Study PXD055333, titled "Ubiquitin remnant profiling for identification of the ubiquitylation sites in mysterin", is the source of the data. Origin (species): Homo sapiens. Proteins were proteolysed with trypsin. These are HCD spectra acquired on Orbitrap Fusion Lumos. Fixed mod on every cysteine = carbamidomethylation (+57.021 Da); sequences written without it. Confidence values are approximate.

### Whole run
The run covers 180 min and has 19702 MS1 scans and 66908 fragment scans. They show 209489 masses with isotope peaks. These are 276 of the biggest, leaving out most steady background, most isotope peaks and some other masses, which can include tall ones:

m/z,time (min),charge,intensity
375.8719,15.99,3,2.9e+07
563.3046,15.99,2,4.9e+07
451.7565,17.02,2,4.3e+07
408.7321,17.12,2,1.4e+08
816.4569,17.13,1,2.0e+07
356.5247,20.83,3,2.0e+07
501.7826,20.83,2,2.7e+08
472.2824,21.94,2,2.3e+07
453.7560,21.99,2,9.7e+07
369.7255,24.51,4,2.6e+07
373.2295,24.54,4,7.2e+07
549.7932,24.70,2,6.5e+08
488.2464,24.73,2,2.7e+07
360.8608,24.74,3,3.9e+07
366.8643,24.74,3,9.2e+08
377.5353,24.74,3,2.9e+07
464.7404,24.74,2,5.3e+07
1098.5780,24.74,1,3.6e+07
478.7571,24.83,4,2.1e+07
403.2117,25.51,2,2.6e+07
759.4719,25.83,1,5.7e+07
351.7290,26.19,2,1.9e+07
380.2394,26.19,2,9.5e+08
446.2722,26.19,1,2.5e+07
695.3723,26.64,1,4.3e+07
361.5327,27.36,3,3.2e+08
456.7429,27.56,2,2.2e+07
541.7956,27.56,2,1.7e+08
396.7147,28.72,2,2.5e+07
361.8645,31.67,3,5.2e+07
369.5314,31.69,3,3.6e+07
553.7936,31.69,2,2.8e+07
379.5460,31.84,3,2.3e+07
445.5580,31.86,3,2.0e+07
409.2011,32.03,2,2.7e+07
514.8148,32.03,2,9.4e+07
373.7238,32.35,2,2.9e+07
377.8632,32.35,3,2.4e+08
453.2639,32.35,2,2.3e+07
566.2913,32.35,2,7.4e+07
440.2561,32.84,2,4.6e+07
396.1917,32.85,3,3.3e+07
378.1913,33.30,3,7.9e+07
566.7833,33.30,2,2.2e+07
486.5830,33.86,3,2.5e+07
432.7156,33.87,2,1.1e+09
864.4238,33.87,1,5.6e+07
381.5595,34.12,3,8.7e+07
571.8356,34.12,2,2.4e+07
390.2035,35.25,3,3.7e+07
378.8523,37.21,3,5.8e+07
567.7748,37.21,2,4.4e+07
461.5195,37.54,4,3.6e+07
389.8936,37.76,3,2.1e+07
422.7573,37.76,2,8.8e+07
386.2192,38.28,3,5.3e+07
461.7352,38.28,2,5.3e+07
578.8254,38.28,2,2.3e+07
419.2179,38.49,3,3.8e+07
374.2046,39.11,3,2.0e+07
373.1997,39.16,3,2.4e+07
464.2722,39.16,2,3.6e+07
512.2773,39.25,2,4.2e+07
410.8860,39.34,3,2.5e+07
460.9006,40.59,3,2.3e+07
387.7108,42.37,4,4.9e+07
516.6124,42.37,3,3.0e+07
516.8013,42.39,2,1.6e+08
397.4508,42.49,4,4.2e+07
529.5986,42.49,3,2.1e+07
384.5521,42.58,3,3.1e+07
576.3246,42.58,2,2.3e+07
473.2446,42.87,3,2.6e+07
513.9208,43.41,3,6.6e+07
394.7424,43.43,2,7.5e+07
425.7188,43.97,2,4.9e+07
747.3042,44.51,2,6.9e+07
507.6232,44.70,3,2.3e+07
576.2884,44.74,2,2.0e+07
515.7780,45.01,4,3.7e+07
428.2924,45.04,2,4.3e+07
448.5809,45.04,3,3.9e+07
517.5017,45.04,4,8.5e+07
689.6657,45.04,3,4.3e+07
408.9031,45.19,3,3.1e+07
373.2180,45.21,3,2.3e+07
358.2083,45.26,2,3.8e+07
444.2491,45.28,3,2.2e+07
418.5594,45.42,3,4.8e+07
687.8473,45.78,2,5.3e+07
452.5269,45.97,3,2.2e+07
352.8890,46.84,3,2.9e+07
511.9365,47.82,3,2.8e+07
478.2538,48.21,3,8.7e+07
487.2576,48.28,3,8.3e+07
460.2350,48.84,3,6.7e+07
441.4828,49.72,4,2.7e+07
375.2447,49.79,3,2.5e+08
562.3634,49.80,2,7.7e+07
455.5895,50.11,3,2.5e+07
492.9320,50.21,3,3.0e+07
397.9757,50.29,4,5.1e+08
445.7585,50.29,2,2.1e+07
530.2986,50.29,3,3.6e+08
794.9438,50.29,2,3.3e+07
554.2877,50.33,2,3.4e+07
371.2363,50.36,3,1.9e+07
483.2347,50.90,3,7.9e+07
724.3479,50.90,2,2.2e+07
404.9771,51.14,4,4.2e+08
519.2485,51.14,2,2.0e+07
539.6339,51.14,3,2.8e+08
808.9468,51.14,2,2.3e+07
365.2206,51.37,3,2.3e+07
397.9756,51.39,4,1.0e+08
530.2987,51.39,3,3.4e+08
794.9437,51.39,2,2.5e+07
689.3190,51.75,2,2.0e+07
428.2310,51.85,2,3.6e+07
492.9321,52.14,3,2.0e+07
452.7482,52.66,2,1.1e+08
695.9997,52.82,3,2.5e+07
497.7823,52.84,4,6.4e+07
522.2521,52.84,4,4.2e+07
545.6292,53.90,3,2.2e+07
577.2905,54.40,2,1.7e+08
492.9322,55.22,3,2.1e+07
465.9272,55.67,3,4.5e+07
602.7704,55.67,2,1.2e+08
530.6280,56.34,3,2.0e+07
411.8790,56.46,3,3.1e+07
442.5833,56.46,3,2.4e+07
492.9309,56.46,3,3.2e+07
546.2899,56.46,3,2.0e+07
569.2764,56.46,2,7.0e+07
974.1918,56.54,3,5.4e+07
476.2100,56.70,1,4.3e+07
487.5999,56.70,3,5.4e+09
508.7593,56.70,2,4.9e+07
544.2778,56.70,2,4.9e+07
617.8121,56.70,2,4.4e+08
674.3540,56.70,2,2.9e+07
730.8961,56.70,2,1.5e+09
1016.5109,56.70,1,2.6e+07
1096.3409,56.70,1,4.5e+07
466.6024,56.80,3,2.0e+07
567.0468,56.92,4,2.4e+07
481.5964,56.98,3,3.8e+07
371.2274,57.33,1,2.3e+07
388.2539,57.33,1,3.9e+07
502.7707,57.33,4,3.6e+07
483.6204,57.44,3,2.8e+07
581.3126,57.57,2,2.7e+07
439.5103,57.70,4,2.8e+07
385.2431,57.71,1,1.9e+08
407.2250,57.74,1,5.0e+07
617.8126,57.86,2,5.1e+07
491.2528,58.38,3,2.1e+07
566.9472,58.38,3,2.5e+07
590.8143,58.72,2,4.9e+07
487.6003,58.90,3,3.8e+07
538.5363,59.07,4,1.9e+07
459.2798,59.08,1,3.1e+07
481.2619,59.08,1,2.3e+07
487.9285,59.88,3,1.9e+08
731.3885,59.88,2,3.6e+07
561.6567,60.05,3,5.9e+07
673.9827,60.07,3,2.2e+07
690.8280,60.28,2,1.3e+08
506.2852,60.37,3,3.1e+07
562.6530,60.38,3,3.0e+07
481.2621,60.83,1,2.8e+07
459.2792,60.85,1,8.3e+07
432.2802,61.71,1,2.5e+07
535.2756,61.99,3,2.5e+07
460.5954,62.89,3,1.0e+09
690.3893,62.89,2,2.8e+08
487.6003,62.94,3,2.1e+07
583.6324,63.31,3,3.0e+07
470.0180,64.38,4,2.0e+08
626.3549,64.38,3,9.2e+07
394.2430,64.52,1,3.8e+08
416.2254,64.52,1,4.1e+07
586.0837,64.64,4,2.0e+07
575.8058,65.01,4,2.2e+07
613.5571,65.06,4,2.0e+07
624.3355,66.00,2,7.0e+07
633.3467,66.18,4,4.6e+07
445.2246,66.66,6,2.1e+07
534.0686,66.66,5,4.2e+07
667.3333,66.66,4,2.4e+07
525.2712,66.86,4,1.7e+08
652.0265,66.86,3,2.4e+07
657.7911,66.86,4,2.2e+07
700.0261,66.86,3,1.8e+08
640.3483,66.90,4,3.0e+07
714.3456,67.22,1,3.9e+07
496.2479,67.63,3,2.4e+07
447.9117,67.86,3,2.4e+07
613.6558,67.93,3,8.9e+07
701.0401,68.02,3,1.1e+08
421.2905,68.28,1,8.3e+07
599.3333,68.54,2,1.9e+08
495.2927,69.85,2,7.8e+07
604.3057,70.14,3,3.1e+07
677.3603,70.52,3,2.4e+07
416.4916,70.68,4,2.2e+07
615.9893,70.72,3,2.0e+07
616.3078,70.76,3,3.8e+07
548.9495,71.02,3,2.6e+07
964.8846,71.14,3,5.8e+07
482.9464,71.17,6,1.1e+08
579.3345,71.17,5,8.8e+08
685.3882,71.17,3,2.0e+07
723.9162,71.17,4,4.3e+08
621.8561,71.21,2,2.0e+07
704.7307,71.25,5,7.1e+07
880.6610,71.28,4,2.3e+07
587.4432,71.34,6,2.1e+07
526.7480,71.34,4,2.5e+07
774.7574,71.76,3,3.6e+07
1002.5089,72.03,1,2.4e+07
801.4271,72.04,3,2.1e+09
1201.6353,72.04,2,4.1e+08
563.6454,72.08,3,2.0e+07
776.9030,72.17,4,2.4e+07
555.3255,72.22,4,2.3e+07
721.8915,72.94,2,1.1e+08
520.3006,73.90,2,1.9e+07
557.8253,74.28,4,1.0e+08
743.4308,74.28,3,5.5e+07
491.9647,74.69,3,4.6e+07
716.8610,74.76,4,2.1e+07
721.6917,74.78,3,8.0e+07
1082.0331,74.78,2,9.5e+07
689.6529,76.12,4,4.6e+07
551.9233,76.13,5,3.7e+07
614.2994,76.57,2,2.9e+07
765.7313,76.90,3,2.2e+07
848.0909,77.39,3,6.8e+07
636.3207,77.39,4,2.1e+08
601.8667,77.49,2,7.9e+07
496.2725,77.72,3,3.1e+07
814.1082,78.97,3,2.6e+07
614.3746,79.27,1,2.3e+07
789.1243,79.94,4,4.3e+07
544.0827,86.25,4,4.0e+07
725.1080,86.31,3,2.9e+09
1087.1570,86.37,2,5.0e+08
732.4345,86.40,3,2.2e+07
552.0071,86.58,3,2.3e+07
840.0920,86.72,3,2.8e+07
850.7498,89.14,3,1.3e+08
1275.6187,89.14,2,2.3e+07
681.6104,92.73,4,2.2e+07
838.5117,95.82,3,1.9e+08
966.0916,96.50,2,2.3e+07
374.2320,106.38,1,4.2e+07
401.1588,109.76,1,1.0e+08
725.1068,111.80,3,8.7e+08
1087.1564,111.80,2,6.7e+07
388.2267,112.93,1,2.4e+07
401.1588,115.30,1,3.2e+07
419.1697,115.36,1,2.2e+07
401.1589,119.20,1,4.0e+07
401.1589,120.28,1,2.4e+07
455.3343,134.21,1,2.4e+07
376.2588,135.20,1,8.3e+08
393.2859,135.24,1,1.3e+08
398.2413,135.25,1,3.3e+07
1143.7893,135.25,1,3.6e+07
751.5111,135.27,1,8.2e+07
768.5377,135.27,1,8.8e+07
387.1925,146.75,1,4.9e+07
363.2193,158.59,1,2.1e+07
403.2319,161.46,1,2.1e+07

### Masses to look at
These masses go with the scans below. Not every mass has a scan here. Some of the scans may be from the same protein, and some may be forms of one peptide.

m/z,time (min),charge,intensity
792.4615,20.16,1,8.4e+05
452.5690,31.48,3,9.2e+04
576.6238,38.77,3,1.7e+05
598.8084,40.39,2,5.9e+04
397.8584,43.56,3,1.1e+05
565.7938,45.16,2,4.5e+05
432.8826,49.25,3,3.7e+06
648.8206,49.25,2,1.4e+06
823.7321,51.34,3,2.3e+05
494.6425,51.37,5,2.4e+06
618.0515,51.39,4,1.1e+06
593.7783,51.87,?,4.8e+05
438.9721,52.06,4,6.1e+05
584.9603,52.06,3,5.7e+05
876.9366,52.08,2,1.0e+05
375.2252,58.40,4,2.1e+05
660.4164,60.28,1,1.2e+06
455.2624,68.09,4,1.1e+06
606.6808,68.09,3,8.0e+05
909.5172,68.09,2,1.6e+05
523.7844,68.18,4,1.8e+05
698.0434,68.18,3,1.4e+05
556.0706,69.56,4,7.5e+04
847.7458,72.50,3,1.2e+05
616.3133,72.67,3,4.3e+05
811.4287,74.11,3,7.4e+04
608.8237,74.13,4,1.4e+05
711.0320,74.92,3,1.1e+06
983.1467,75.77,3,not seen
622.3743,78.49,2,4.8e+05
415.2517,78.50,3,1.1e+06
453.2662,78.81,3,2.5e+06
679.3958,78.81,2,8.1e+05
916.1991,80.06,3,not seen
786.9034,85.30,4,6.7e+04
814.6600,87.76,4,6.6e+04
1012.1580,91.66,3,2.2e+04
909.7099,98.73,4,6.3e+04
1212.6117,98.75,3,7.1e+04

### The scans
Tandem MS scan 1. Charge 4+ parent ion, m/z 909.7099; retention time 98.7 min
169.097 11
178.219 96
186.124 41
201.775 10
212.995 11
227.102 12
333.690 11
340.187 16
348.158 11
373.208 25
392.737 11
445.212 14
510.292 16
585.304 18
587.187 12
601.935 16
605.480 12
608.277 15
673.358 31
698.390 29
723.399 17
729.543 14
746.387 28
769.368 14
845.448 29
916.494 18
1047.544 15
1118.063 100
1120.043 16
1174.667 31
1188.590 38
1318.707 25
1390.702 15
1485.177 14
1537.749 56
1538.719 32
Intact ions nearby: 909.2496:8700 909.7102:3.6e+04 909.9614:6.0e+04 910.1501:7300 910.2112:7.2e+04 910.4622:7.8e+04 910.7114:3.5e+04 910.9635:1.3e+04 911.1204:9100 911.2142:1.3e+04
Shortlist:
  NVPEIAVYPAFEAPPQYVLPTYEMAVK(+114.04)MPEK (prob. 90%)
Ions assigned:
mz,ion
186.12,a2
340.19,int. PEI
348.16,int. AFE
373.21,y3
510.29,int. PEIAV
585.30,int. PPQYV
673.36,int. PEIAVY
698.39,int. PPQYVL
723.40,b7
746.39,y5
769.37,y12^2
845.45,y6
916.49,y7
1047.54,y8
1118.06,y18^2
1537.75,y12

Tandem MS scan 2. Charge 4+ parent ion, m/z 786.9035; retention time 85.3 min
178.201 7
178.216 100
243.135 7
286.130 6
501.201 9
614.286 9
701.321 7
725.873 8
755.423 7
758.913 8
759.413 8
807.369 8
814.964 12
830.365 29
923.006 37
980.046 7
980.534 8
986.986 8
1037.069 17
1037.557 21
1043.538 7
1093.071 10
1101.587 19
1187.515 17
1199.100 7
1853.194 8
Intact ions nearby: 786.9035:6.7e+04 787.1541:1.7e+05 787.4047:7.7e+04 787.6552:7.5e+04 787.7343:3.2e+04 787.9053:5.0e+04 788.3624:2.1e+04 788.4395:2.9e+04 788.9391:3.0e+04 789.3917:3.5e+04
Shortlist:
  RNDDISELEDLSELEDLKDAK(+114.04)LQTLK (prob. 45%)
  RNDDISELEDLSELEDLK(+114.04)DAKLQTLK (prob. 35%)
  RNDDISELEDLSELEDLKDAKLQTLK(+114.04) (prob. 5%)
The site of the modification is ambiguous.
Ions assigned, assuming the first:
mz,ion
243.14,int. EL
501.20,b4
614.29,b5
701.32,b6
814.96,y13^2
830.37,b7
923.01,y15^2
1037.07,y17^2
1093.07,y18-NH3^2
1101.59,y18^2
1187.52,b10

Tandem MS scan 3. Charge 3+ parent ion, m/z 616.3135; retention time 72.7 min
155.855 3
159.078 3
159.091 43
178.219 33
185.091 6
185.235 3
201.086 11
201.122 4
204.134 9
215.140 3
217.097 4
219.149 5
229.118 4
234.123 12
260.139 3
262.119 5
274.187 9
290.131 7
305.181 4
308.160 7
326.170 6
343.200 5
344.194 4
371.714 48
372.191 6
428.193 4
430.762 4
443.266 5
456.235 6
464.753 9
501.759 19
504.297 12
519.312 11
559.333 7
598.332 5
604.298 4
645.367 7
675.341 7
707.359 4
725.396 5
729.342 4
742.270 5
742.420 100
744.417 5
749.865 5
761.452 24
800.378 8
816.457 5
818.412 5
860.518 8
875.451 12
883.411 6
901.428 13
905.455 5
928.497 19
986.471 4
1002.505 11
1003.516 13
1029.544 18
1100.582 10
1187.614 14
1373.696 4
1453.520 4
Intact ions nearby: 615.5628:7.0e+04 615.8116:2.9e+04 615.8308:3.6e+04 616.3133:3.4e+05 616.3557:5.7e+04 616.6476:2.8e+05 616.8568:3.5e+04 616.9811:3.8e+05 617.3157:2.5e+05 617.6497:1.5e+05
Shortlist:
  QTLMWSATWPK(+114.04)EVR (prob. 99%)
Ions assigned:
mz,ion
159.09,imm(W)
201.12,int. EV-CO
215.14,int. TL
229.12,int. EV
274.19,y2
326.17,b3-NH3
343.20,b3
371.71,y5^2
464.75,y6^2
645.37,y4
725.40,y5-NH3
729.34,b6-H2O
742.42,y5
800.38,b7-H2O
901.43,b8-H2O
928.50,y6
1029.54,y7
1100.58,y8
1187.61,y9
1373.70,y10

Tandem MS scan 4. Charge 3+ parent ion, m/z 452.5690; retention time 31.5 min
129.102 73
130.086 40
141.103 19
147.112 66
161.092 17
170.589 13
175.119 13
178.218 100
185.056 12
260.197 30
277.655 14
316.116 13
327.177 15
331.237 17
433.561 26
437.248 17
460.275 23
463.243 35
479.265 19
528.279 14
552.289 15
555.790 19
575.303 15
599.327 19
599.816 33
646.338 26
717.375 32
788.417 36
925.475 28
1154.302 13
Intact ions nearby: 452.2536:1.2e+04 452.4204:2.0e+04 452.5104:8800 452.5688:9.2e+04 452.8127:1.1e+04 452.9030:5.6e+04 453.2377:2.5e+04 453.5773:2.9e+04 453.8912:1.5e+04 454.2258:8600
Shortlist:
  TSK(+114.04)HAAADEALK (prob. 99%)
Ions assigned:
mz,ion
129.10,y1-H2O
130.09,y1-NH3
147.11,y1
161.09,a2
260.20,y2
316.12,int. ADE
331.24,y3
460.28,y4
463.24,y9^2
575.30,y5
646.34,y6
717.38,y7
788.42,y8
925.48,y9

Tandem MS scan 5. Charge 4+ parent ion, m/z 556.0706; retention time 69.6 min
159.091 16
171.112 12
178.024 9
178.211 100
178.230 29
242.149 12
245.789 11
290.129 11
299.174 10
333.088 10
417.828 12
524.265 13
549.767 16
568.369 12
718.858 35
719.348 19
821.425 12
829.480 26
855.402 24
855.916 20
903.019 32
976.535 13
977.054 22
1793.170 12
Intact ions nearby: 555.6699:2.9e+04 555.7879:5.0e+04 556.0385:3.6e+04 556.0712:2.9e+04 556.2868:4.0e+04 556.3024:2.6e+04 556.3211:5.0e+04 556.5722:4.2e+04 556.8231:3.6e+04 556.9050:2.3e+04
Shortlist:
  VAVFFGGLSIKKDEEVLK(+114.04)K (prob. 20%)
  VAVFFGGLSIKK(+114.04)DEEVLKK (prob. 20%)
  VAVFFGGLSIK(+114.04)KDEEVLKK (prob. 20%)
  none of these (prob. 40%)
The site of the modification is ambiguous.
Ions assigned, assuming the first:
mz,ion
171.11,b2
829.48,y14^2
903.02,y15^2
976.54,y16^2

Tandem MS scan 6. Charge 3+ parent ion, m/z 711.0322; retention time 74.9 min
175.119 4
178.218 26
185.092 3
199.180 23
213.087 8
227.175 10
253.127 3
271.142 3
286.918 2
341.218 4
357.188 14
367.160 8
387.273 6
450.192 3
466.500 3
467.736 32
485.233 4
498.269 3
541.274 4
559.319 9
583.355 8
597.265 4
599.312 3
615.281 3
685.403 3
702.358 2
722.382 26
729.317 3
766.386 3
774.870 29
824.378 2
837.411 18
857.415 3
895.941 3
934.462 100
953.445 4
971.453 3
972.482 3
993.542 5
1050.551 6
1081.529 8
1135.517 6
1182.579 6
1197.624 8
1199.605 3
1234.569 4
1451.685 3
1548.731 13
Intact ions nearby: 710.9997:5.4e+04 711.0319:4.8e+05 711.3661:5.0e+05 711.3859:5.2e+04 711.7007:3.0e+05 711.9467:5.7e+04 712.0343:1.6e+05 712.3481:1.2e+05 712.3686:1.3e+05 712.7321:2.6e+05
Shortlist:
  LINK(+114.04)PGPDTFPDYGDVLR (prob. 99%)
Ions assigned:
mz,ion
175.12,y1
185.09,int. PD-CO
199.18,a2
213.09,int. PD
227.18,b2
341.22,b3
357.19,int. NK(+114.04)
367.16,int. PGPD
387.27,y3
467.74,y8^2
541.27,y9^2
559.32,y5
583.36,b4
599.31,b10^2
615.28,int. PGPDTF
722.38,y6
774.87,y14^2
837.41,y7
895.94,y15^2
934.46,y8
1050.55,b9
1081.53,y9
1182.58,y10
1197.62,b10
1451.69,y13
1548.73,y14

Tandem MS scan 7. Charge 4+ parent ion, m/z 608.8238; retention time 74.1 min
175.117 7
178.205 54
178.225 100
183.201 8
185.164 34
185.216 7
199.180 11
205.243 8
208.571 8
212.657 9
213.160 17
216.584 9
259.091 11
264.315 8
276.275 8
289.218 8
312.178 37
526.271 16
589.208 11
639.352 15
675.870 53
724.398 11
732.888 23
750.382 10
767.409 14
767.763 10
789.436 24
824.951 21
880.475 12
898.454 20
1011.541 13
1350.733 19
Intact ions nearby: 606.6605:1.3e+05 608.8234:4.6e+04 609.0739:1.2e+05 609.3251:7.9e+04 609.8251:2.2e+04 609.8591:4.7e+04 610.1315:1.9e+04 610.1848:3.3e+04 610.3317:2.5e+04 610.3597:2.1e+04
Shortlist:
  VLEEANQAINPK(+114.04)LMQLVDHR (prob. 99%)
Ions assigned:
mz,ion
175.12,y1
185.16,a2
213.16,b2
259.09,int. EE
312.18,y2
526.27,y4
639.35,y5
675.87,y10^2
732.89,y11^2
750.38,y6-NH3
767.41,y6
789.44,y12^2
824.95,y13^2
880.48,y14-NH3^2
898.45,y7
1011.54,y8
1350.73,y10

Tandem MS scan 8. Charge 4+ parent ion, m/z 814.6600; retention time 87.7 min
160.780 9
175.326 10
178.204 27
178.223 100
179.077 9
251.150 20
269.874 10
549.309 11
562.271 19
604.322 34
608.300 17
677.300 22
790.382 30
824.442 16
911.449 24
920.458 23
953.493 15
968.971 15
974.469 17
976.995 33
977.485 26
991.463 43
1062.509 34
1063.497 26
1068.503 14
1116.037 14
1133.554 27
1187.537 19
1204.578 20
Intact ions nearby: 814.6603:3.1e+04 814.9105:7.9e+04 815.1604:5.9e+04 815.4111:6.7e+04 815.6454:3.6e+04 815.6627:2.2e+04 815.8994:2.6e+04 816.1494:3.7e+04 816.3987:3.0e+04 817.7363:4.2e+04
Shortlist:
  LHNLAQFEGGESK(+114.04)VNTLVAAANSLDNLCR (prob. 90%)
Ions assigned:
mz,ion
251.15,b2
549.31,b5
562.27,y4
677.30,y5
790.38,y6
824.44,b7
911.45,b16-H2O^2
920.46,b16^2
953.49,b8
977.00,b17^2
991.46,y8
1062.51,y9
1133.55,y10
1187.54,y11-NH3
1204.58,y11

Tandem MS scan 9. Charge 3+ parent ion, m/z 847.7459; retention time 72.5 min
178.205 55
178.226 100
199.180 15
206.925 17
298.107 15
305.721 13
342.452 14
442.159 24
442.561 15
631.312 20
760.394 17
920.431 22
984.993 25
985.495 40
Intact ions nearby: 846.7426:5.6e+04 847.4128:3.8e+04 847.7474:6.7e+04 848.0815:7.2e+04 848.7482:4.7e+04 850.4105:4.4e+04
Shortlist:
  DEQSIGLK(+114.04)DSLLAHSSDPVEMR (prob. 60%)
  none of these (prob. 40%)
Ions assigned:
mz,ion
442.16,b4-H2O
631.31,y5
920.43,y8
984.99,y17^2
985.50,b8

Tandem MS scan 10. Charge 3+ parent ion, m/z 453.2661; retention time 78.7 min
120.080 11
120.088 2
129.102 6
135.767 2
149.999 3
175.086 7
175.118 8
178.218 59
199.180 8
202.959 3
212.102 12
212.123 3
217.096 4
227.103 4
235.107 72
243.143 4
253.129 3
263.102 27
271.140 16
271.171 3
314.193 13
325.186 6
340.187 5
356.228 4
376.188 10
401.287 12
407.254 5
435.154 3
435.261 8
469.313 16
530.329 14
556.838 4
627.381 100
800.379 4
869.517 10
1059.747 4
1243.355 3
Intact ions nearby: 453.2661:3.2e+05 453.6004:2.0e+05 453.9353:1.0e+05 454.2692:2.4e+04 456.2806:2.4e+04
Shortlist:
  DFLLK(+114.04)PELLR (prob. 99%)
Ions assigned:
mz,ion
120.08,imm(F)
175.12,y1
227.10,int. PE
235.11,a2
263.10,b2
271.17,y2-NH3
314.19,y5^2
340.19,int. PEL
356.23,int. LK(+114.04)
376.19,b3
401.29,y3
435.26,y6^2
469.31,int. LLK(+114.04)
530.33,y4
627.38,y5
869.52,y6

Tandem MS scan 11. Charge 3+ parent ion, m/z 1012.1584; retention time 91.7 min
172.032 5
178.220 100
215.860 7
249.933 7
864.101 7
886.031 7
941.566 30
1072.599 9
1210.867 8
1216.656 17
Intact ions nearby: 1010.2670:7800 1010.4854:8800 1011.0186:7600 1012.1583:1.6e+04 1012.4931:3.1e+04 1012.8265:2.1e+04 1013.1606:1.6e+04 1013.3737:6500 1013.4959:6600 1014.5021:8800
Shortlist:
  LK(+114.04)LEQDMTTVDEGDEGSMPADIATLLK (prob. 60%)
  none of these (prob. 40%)
Ions assigned:
mz,ion
941.57,y9
1072.60,y10
1216.66,y12

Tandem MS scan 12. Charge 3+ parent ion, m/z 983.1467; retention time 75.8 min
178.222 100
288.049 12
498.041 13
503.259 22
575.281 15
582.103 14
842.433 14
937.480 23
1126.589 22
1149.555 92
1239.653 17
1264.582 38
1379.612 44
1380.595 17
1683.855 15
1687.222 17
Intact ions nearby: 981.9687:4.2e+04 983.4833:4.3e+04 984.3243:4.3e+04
Shortlist:
  RLQEK(+114.04)ELDLSELDDPDSAYLQEAR (prob. 90%)
Ions assigned:
mz,ion
503.26,y4
575.28,y10^2
842.43,b13^2
937.48,y8
1126.59,b8
1149.56,y10
1264.58,y11
1379.61,y12
1683.86,b13

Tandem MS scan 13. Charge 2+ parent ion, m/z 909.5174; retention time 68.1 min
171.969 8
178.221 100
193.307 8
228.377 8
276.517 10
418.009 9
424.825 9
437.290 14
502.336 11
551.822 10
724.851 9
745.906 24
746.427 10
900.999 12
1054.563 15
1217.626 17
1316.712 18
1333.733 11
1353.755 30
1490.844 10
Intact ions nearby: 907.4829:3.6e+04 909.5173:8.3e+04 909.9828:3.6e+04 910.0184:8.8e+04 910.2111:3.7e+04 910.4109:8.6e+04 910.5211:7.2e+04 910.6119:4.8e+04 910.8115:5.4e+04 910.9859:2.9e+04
Shortlist:
  LTLHGLQQYYVK(+114.04)LK (prob. 85%)
  LTLHGLQQYYVKLK(+114.04) (prob. 5%)
The site of the modification is ambiguous.
Ions assigned, assuming the first:
mz,ion
502.34,y3
745.91,y11^2
746.43,b7-NH3
901.00,prec-NH3^2
1054.56,b9
1217.63,b10
1316.71,b11
1353.76,y10

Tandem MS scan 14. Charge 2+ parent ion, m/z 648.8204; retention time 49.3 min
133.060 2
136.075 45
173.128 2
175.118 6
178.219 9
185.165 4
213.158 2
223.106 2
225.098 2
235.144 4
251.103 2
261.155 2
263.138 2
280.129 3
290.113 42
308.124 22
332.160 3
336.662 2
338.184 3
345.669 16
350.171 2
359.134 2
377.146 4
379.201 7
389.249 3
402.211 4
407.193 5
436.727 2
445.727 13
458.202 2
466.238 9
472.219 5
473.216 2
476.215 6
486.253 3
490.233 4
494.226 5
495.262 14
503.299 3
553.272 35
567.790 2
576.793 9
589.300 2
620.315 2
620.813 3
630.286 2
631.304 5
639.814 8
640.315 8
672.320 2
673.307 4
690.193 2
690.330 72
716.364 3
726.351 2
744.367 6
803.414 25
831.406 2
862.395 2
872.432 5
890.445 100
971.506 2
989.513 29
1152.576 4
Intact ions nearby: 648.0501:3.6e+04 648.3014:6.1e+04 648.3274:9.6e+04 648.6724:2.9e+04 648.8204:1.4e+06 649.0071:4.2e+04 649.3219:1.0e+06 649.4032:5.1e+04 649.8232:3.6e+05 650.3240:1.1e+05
Shortlist:
  GSYVSIHSSGFR (prob. 99%)
Ions assigned:
mz,ion
136.08,imm(Y)
175.12,y1
223.11,int. SY-CO
225.10,int. HS
235.14,int. YV-CO
251.10,int. SY
263.14,int. YV
280.13,a3
290.11,b3-H2O
308.12,b3
332.16,int. SYV-H2O
336.66,y6-H2O^2
338.18,int. SIH
345.67,y6^2
350.17,int. SYV
402.21,y7^2
407.19,b4
436.73,y8-H2O^2
445.73,y8^2
466.24,y4
476.22,b5-H2O
486.25,y9-H2O^2
494.23,b5
495.26,y9^2
553.27,y5
567.79,y10-H2O^2
576.79,y10^2
589.30,b6-H2O
620.32,y11^2
639.81,prec-H2O^2
640.32,prec-H2O^2+i
672.32,y6-H2O
673.31,y6-NH3
690.33,y6
726.35,b7-H2O
744.37,b7
803.41,y7
831.41,b8
872.43,y8-H2O
890.45,y8
971.51,y9-H2O
989.51,y9
1152.58,y10

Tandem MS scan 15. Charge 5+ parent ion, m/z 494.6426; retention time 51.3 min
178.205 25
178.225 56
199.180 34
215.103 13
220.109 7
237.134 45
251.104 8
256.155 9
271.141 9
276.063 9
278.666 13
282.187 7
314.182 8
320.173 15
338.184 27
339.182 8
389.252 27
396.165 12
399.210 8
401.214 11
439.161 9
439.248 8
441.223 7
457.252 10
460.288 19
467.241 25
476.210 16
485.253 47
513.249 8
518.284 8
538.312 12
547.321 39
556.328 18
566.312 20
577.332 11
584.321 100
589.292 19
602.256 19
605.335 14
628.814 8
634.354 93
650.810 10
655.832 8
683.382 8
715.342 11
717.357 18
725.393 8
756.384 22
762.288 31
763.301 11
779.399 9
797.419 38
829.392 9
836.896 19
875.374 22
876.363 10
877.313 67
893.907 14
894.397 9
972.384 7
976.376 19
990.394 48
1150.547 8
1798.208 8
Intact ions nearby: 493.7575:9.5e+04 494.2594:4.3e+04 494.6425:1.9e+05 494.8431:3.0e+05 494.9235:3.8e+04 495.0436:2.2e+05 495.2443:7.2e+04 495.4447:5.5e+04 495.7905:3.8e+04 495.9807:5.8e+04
Shortlist:
  VHTFVVDCSNREDIYSSAK(+114.04)K (prob. 99%)
Ions assigned:
mz,ion
215.10,int. VD
237.13,b2
251.10,int. YS
276.06,int. DC
314.18,int. AK(+114.04)
320.17,b3-H2O
338.18,b3
389.25,y2
399.21,y6^2
401.21,int. SAK(+114.04)
460.29,y3
467.24,b4-H2O
485.25,b4
547.32,y4
556.33,a5
566.31,b5-H2O
584.32,b5
634.35,y5
683.38,b6
756.38,y12^2
779.40,y6-H2O
797.42,y6
836.90,b14^2
893.91,y14^2

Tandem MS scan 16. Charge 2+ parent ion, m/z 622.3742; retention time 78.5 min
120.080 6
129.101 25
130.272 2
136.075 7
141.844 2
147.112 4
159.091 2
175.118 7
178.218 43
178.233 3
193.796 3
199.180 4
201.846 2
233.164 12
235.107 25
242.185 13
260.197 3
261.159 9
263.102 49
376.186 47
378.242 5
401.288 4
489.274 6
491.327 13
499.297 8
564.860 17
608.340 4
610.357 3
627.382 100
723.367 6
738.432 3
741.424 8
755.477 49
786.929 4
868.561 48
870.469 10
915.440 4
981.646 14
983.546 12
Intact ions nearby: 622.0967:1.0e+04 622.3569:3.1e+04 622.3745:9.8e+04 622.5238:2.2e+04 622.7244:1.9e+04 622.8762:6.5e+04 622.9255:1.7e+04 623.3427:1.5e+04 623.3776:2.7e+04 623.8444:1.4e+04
Compared with scan 10, the neutral mass is about 114.04 Da lighter. The peaks in common include scan 10's b2, b3, y1, y3 and y5. Shifted by that mass, divided by the ion's charge: scan 10's y6 to 755.48, y6^2 to 378.24.
Shortlist:
  DFLLKPELLR (prob. 99%)
Ions assigned:
mz,ion
120.08,imm(F)
175.12,y1
233.16,int. FL-CO
235.11,a2
242.19,int. LK
261.16,int. FL
263.10,b2
376.19,b3
378.24,y6^2
401.29,y3
489.27,b4
491.33,y8^2
564.86,y9^2
610.36,y5-NH3
627.38,y5
755.48,y6
868.56,y7
981.65,y8

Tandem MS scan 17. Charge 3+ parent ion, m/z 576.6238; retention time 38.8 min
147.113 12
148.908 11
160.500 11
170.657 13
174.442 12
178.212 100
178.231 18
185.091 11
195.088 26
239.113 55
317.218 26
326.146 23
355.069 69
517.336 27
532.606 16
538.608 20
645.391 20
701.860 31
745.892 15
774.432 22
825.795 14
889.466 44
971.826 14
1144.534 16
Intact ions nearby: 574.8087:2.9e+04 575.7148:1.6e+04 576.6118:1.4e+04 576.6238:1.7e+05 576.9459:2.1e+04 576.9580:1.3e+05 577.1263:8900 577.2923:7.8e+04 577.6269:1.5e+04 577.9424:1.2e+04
Shortlist:
  THSPSSK(+114.04)DEQSIGLK (prob. 99%)
Ions assigned:
mz,ion
147.11,y1
185.09,int. SP
239.11,b2
317.22,y3
326.15,b3
517.34,y5
645.39,y6
701.86,y12^2
774.43,y7
889.47,y8

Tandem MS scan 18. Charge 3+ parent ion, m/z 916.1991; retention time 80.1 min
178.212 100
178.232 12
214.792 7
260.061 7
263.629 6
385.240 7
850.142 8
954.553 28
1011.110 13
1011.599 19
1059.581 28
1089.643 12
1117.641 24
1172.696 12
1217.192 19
Shortlist:
  VTIAQGGVLPNIQAVLLPKK(+114.04)TESQK (prob. 45%)
  VTIAQGGVLPNIQAVLLPK(+114.04)KTESQK (prob. 40%)
  none of these (prob. 15%)
The site of the modification is ambiguous.
Ions assigned, assuming the first:
mz,ion
385.24,b4
954.55,y16^2
1011.11,y17^2
1059.58,y8
1117.64,y20^2
1217.19,y22^2

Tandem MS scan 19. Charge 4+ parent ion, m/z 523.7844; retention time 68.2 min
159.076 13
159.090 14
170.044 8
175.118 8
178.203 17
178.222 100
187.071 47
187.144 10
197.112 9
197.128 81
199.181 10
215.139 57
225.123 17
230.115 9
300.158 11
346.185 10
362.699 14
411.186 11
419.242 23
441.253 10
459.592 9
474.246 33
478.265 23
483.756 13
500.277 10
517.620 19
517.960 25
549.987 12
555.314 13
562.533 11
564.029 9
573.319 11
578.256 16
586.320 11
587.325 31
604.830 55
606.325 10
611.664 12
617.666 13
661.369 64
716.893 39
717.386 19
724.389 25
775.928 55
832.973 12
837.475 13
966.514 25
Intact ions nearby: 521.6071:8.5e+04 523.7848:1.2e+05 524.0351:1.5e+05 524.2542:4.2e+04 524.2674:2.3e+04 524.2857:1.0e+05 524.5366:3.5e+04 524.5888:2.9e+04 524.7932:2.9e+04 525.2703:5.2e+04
Shortlist:
  EIGELTQLK(+114.04)ELHIQGNR (prob. 99%)
Ions assigned:
mz,ion
159.08,int. GE-CO
175.12,y1
187.07,int. GE
215.14,a2
225.12,b2-H2O
230.12,int. TQ
300.16,b3
346.19,y3
362.70,y6^2
411.19,b4-H2O
419.24,y7^2
441.25,y10^3
474.25,y4
483.76,y8^2
517.62,y12^3
555.31,y13^3
587.33,y5
604.83,y9^2
661.37,y10^2
716.89,y11-NH3^2
724.39,y6
775.93,y12^2
837.48,y7
966.51,y8

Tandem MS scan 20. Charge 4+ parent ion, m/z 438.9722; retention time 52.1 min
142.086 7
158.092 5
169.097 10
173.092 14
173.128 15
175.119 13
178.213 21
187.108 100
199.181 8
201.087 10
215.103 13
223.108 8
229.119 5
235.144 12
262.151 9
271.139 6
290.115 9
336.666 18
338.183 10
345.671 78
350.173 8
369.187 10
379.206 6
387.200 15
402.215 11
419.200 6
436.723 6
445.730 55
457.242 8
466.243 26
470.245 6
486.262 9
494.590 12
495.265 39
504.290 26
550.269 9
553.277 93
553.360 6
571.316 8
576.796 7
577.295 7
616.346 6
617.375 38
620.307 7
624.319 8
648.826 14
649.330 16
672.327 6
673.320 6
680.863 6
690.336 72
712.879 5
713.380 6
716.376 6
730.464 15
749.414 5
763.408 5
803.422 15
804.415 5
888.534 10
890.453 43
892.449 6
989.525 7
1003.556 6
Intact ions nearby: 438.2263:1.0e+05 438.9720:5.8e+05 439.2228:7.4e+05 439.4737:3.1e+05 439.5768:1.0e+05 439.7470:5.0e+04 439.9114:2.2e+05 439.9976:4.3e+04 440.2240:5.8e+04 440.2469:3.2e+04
Against scan 14, the neutral mass is about 456.23 Da heavier. Recurring here: scan 14's y7, y7^2, y8, y8^2, y9, y9^2, y10^2 and y11^2.
Shortlist:
  DVK(+114.04)GSYVSIHSSGFR (prob. 99%)
Ions assigned:
mz,ion
158.09,y1-NH3
175.12,y1
187.11,a2
215.10,b2
336.67,y6-H2O^2
338.18,int. SIH
345.67,y6^2
350.17,int. SYV
379.21,y3
387.20,int. K(+114.04)GS
402.22,y7^2
436.72,y8-H2O^2
445.73,y8^2
457.24,b3
466.24,y4
486.26,y9-H2O^2
495.27,y9^2
550.27,int. K(+114.04)GSY
553.28,y5
576.80,y10^2
577.30,y10^2+i
620.31,y11^2
648.83,y12^2
649.33,y12^2+i
672.33,y6-H2O
690.34,y6
803.42,y7
890.45,y8
989.53,y9

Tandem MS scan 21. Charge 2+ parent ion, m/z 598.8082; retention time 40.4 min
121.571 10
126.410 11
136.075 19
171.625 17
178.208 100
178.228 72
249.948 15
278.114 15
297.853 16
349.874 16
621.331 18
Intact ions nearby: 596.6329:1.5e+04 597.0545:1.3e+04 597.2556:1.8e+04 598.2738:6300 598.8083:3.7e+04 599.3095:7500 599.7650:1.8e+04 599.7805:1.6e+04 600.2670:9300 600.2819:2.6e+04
Shortlist:
  YNANLTK(+114.04)MK (prob. 80%)
  YNANLTKMK(+114.04) (prob. 5%)
The site of the modification is ambiguous.
Ions assigned, assuming the first:
mz,ion
136.08,imm(Y)
278.11,b2
621.33,y4

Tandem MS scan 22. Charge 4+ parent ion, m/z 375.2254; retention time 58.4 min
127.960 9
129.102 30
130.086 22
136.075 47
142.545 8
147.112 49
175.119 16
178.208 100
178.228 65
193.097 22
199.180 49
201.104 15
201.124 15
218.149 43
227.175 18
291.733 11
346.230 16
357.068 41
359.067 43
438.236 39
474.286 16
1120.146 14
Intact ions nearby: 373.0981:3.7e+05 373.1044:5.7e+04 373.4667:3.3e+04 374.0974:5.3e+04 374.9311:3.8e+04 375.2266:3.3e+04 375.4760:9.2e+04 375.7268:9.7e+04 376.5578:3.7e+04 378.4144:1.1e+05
Shortlist:
  IIHK(+114.04)IIDLGYAK (prob. 70%)
  LIHK(+114.04)IIDLGYAK (prob. 20%)
I/L variants: identical fragment masses.
Ions assigned, assuming the first:
mz,ion
129.10,y1-H2O
130.09,y1-NH3
136.08,imm(Y)
147.11,y1
199.18,a2
201.12,y2-NH3
218.15,y2
227.18,b2
438.24,y4
474.29,b7^2

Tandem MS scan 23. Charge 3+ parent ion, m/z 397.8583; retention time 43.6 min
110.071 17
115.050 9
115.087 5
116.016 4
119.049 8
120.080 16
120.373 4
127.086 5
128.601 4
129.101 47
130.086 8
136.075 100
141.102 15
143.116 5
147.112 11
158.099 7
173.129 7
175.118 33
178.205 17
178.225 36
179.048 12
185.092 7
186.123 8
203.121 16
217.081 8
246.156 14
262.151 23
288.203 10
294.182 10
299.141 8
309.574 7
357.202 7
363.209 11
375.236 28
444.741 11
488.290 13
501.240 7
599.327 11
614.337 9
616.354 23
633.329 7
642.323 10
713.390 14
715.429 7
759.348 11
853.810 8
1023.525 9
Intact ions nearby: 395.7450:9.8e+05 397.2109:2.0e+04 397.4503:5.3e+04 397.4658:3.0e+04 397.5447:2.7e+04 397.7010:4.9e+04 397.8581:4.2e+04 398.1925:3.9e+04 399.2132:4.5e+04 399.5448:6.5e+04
Shortlist: unknown

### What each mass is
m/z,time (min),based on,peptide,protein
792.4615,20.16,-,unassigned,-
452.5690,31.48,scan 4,TSK(+114.04)HAAADEALK,NKRF
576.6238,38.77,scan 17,THSPSSK(+114.04)DEQSIGLK,PTPRF
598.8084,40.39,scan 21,YNANLTK(+114.04)MK (site uncertain),CHUK
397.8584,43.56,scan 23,unassigned,-
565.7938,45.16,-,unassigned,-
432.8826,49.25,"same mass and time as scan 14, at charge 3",GSYVSIHSSGFR,DDX39B (or a close relative)
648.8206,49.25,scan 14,GSYVSIHSSGFR,DDX39B (or a close relative)
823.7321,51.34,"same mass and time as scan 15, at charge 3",VHTFVVDCSNREDIYSSAK(+114.04)K,HSD17B11
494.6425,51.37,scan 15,VHTFVVDCSNREDIYSSAK(+114.04)K,HSD17B11
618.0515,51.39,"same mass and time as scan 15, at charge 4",VHTFVVDCSNREDIYSSAK(+114.04)K,HSD17B11
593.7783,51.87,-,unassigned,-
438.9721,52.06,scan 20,DVK(+114.04)GSYVSIHSSGFR,DDX39B
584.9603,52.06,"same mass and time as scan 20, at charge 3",DVK(+114.04)GSYVSIHSSGFR,DDX39B
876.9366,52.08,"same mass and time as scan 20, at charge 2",DVK(+114.04)GSYVSIHSSGFR,DDX39B
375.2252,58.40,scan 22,IIHK(+114.04)IIDLGYAK (I or L uncertain),CHUK (or a close relative)
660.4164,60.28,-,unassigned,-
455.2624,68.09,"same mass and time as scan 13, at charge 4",LTLHGLQQYYVK(+114.04)LK (site uncertain),DDX39B (or a close relative)
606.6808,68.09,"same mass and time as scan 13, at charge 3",LTLHGLQQYYVK(+114.04)LK (site uncertain),DDX39B (or a close relative)
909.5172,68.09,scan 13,LTLHGLQQYYVK(+114.04)LK (site uncertain),DDX39B (or a close relative)
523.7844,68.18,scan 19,EIGELTQLK(+114.04)ELHIQGNR,RSU1
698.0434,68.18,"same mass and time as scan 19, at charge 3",EIGELTQLK(+114.04)ELHIQGNR,RSU1
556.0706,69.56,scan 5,VAVFFGGLSIKKDEEVLK(+114.04)K (only a guess),"DDX39B, if the peptide is right"
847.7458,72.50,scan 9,DEQSIGLK(+114.04)DSLLAHSSDPVEMR (uncertain),"PTPRF, if the peptide is right"
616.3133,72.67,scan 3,QTLMWSATWPK(+114.04)EVR,DDX17 (or a close relative)
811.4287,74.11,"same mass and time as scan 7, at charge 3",VLEEANQAINPK(+114.04)LMQLVDHR,DDX17
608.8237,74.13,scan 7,VLEEANQAINPK(+114.04)LMQLVDHR,DDX17
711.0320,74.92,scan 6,LINK(+114.04)PGPDTFPDYGDVLR,DAXX
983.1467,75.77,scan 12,RLQEK(+114.04)ELDLSELDDPDSAYLQEAR,DAXX
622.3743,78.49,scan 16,DFLLKPELLR,DDX39B (or a close relative)
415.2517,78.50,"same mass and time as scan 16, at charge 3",DFLLKPELLR,DDX39B (or a close relative)
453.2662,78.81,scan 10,DFLLK(+114.04)PELLR,DDX39B (or a close relative)
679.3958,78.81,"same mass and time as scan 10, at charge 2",DFLLK(+114.04)PELLR,DDX39B (or a close relative)
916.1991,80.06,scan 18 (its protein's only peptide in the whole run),VTIAQGGVLPNIQAVLLPKK(+114.04)TESQK (site uncertain),H2AJ (rests on one peptide)
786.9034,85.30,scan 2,RNDDISELEDLSELEDLKDAK(+114.04)LQTLK (site uncertain),SMARCAD1
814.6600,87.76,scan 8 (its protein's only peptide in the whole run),LHNLAQFEGGESK(+114.04)VNTLVAAANSLDNLCR,TRRAP (rests on one peptide)
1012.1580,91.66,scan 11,LK(+114.04)LEQDMTTVDEGDEGSMPADIATLLK (uncertain),"SMARCAD1, if the peptide is right"
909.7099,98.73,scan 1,NVPEIAVYPAFEAPPQYVLPTYEMAVK(+114.04)MPEK,LAPTM4A
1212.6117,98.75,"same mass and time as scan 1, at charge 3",NVPEIAVYPAFEAPPQYVLPTYEMAVK(+114.04)MPEK,LAPTM4A

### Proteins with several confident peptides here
- Scans 3 and 7: 2 peptides of Probable ATP-dependent RNA helicase DDX17 (DDX17, Q92841). These scans cover residues 351-364 and 536-555 of its 729 residues. 1 of the peptides could also come from a close relative.
- Scans 6 and 12: 2 peptides of Death domain-associated protein 6 (DAXX, Q9UER7). These scans cover residues 204-227 and 274-291 of its 740 residues.
- Scans 10, 13, 14, 16 and 20: 4 peptides of Spliceosome RNA helicase DDX39B (DDX39B, Q13838). These scans cover residues 34-58 and 257-270 of its 428 residues. 3 of the peptides could also come from a close relative. Scan 5 may belong here too.
- Scans 21 and 22: 2 peptides of Inhibitor of nuclear factor kappa-B kinase subunit alpha (CHUK, O15111). These scans cover residues 159-170 and 458-466 of its 745 residues. 1 of the peptides could also come from a close relative.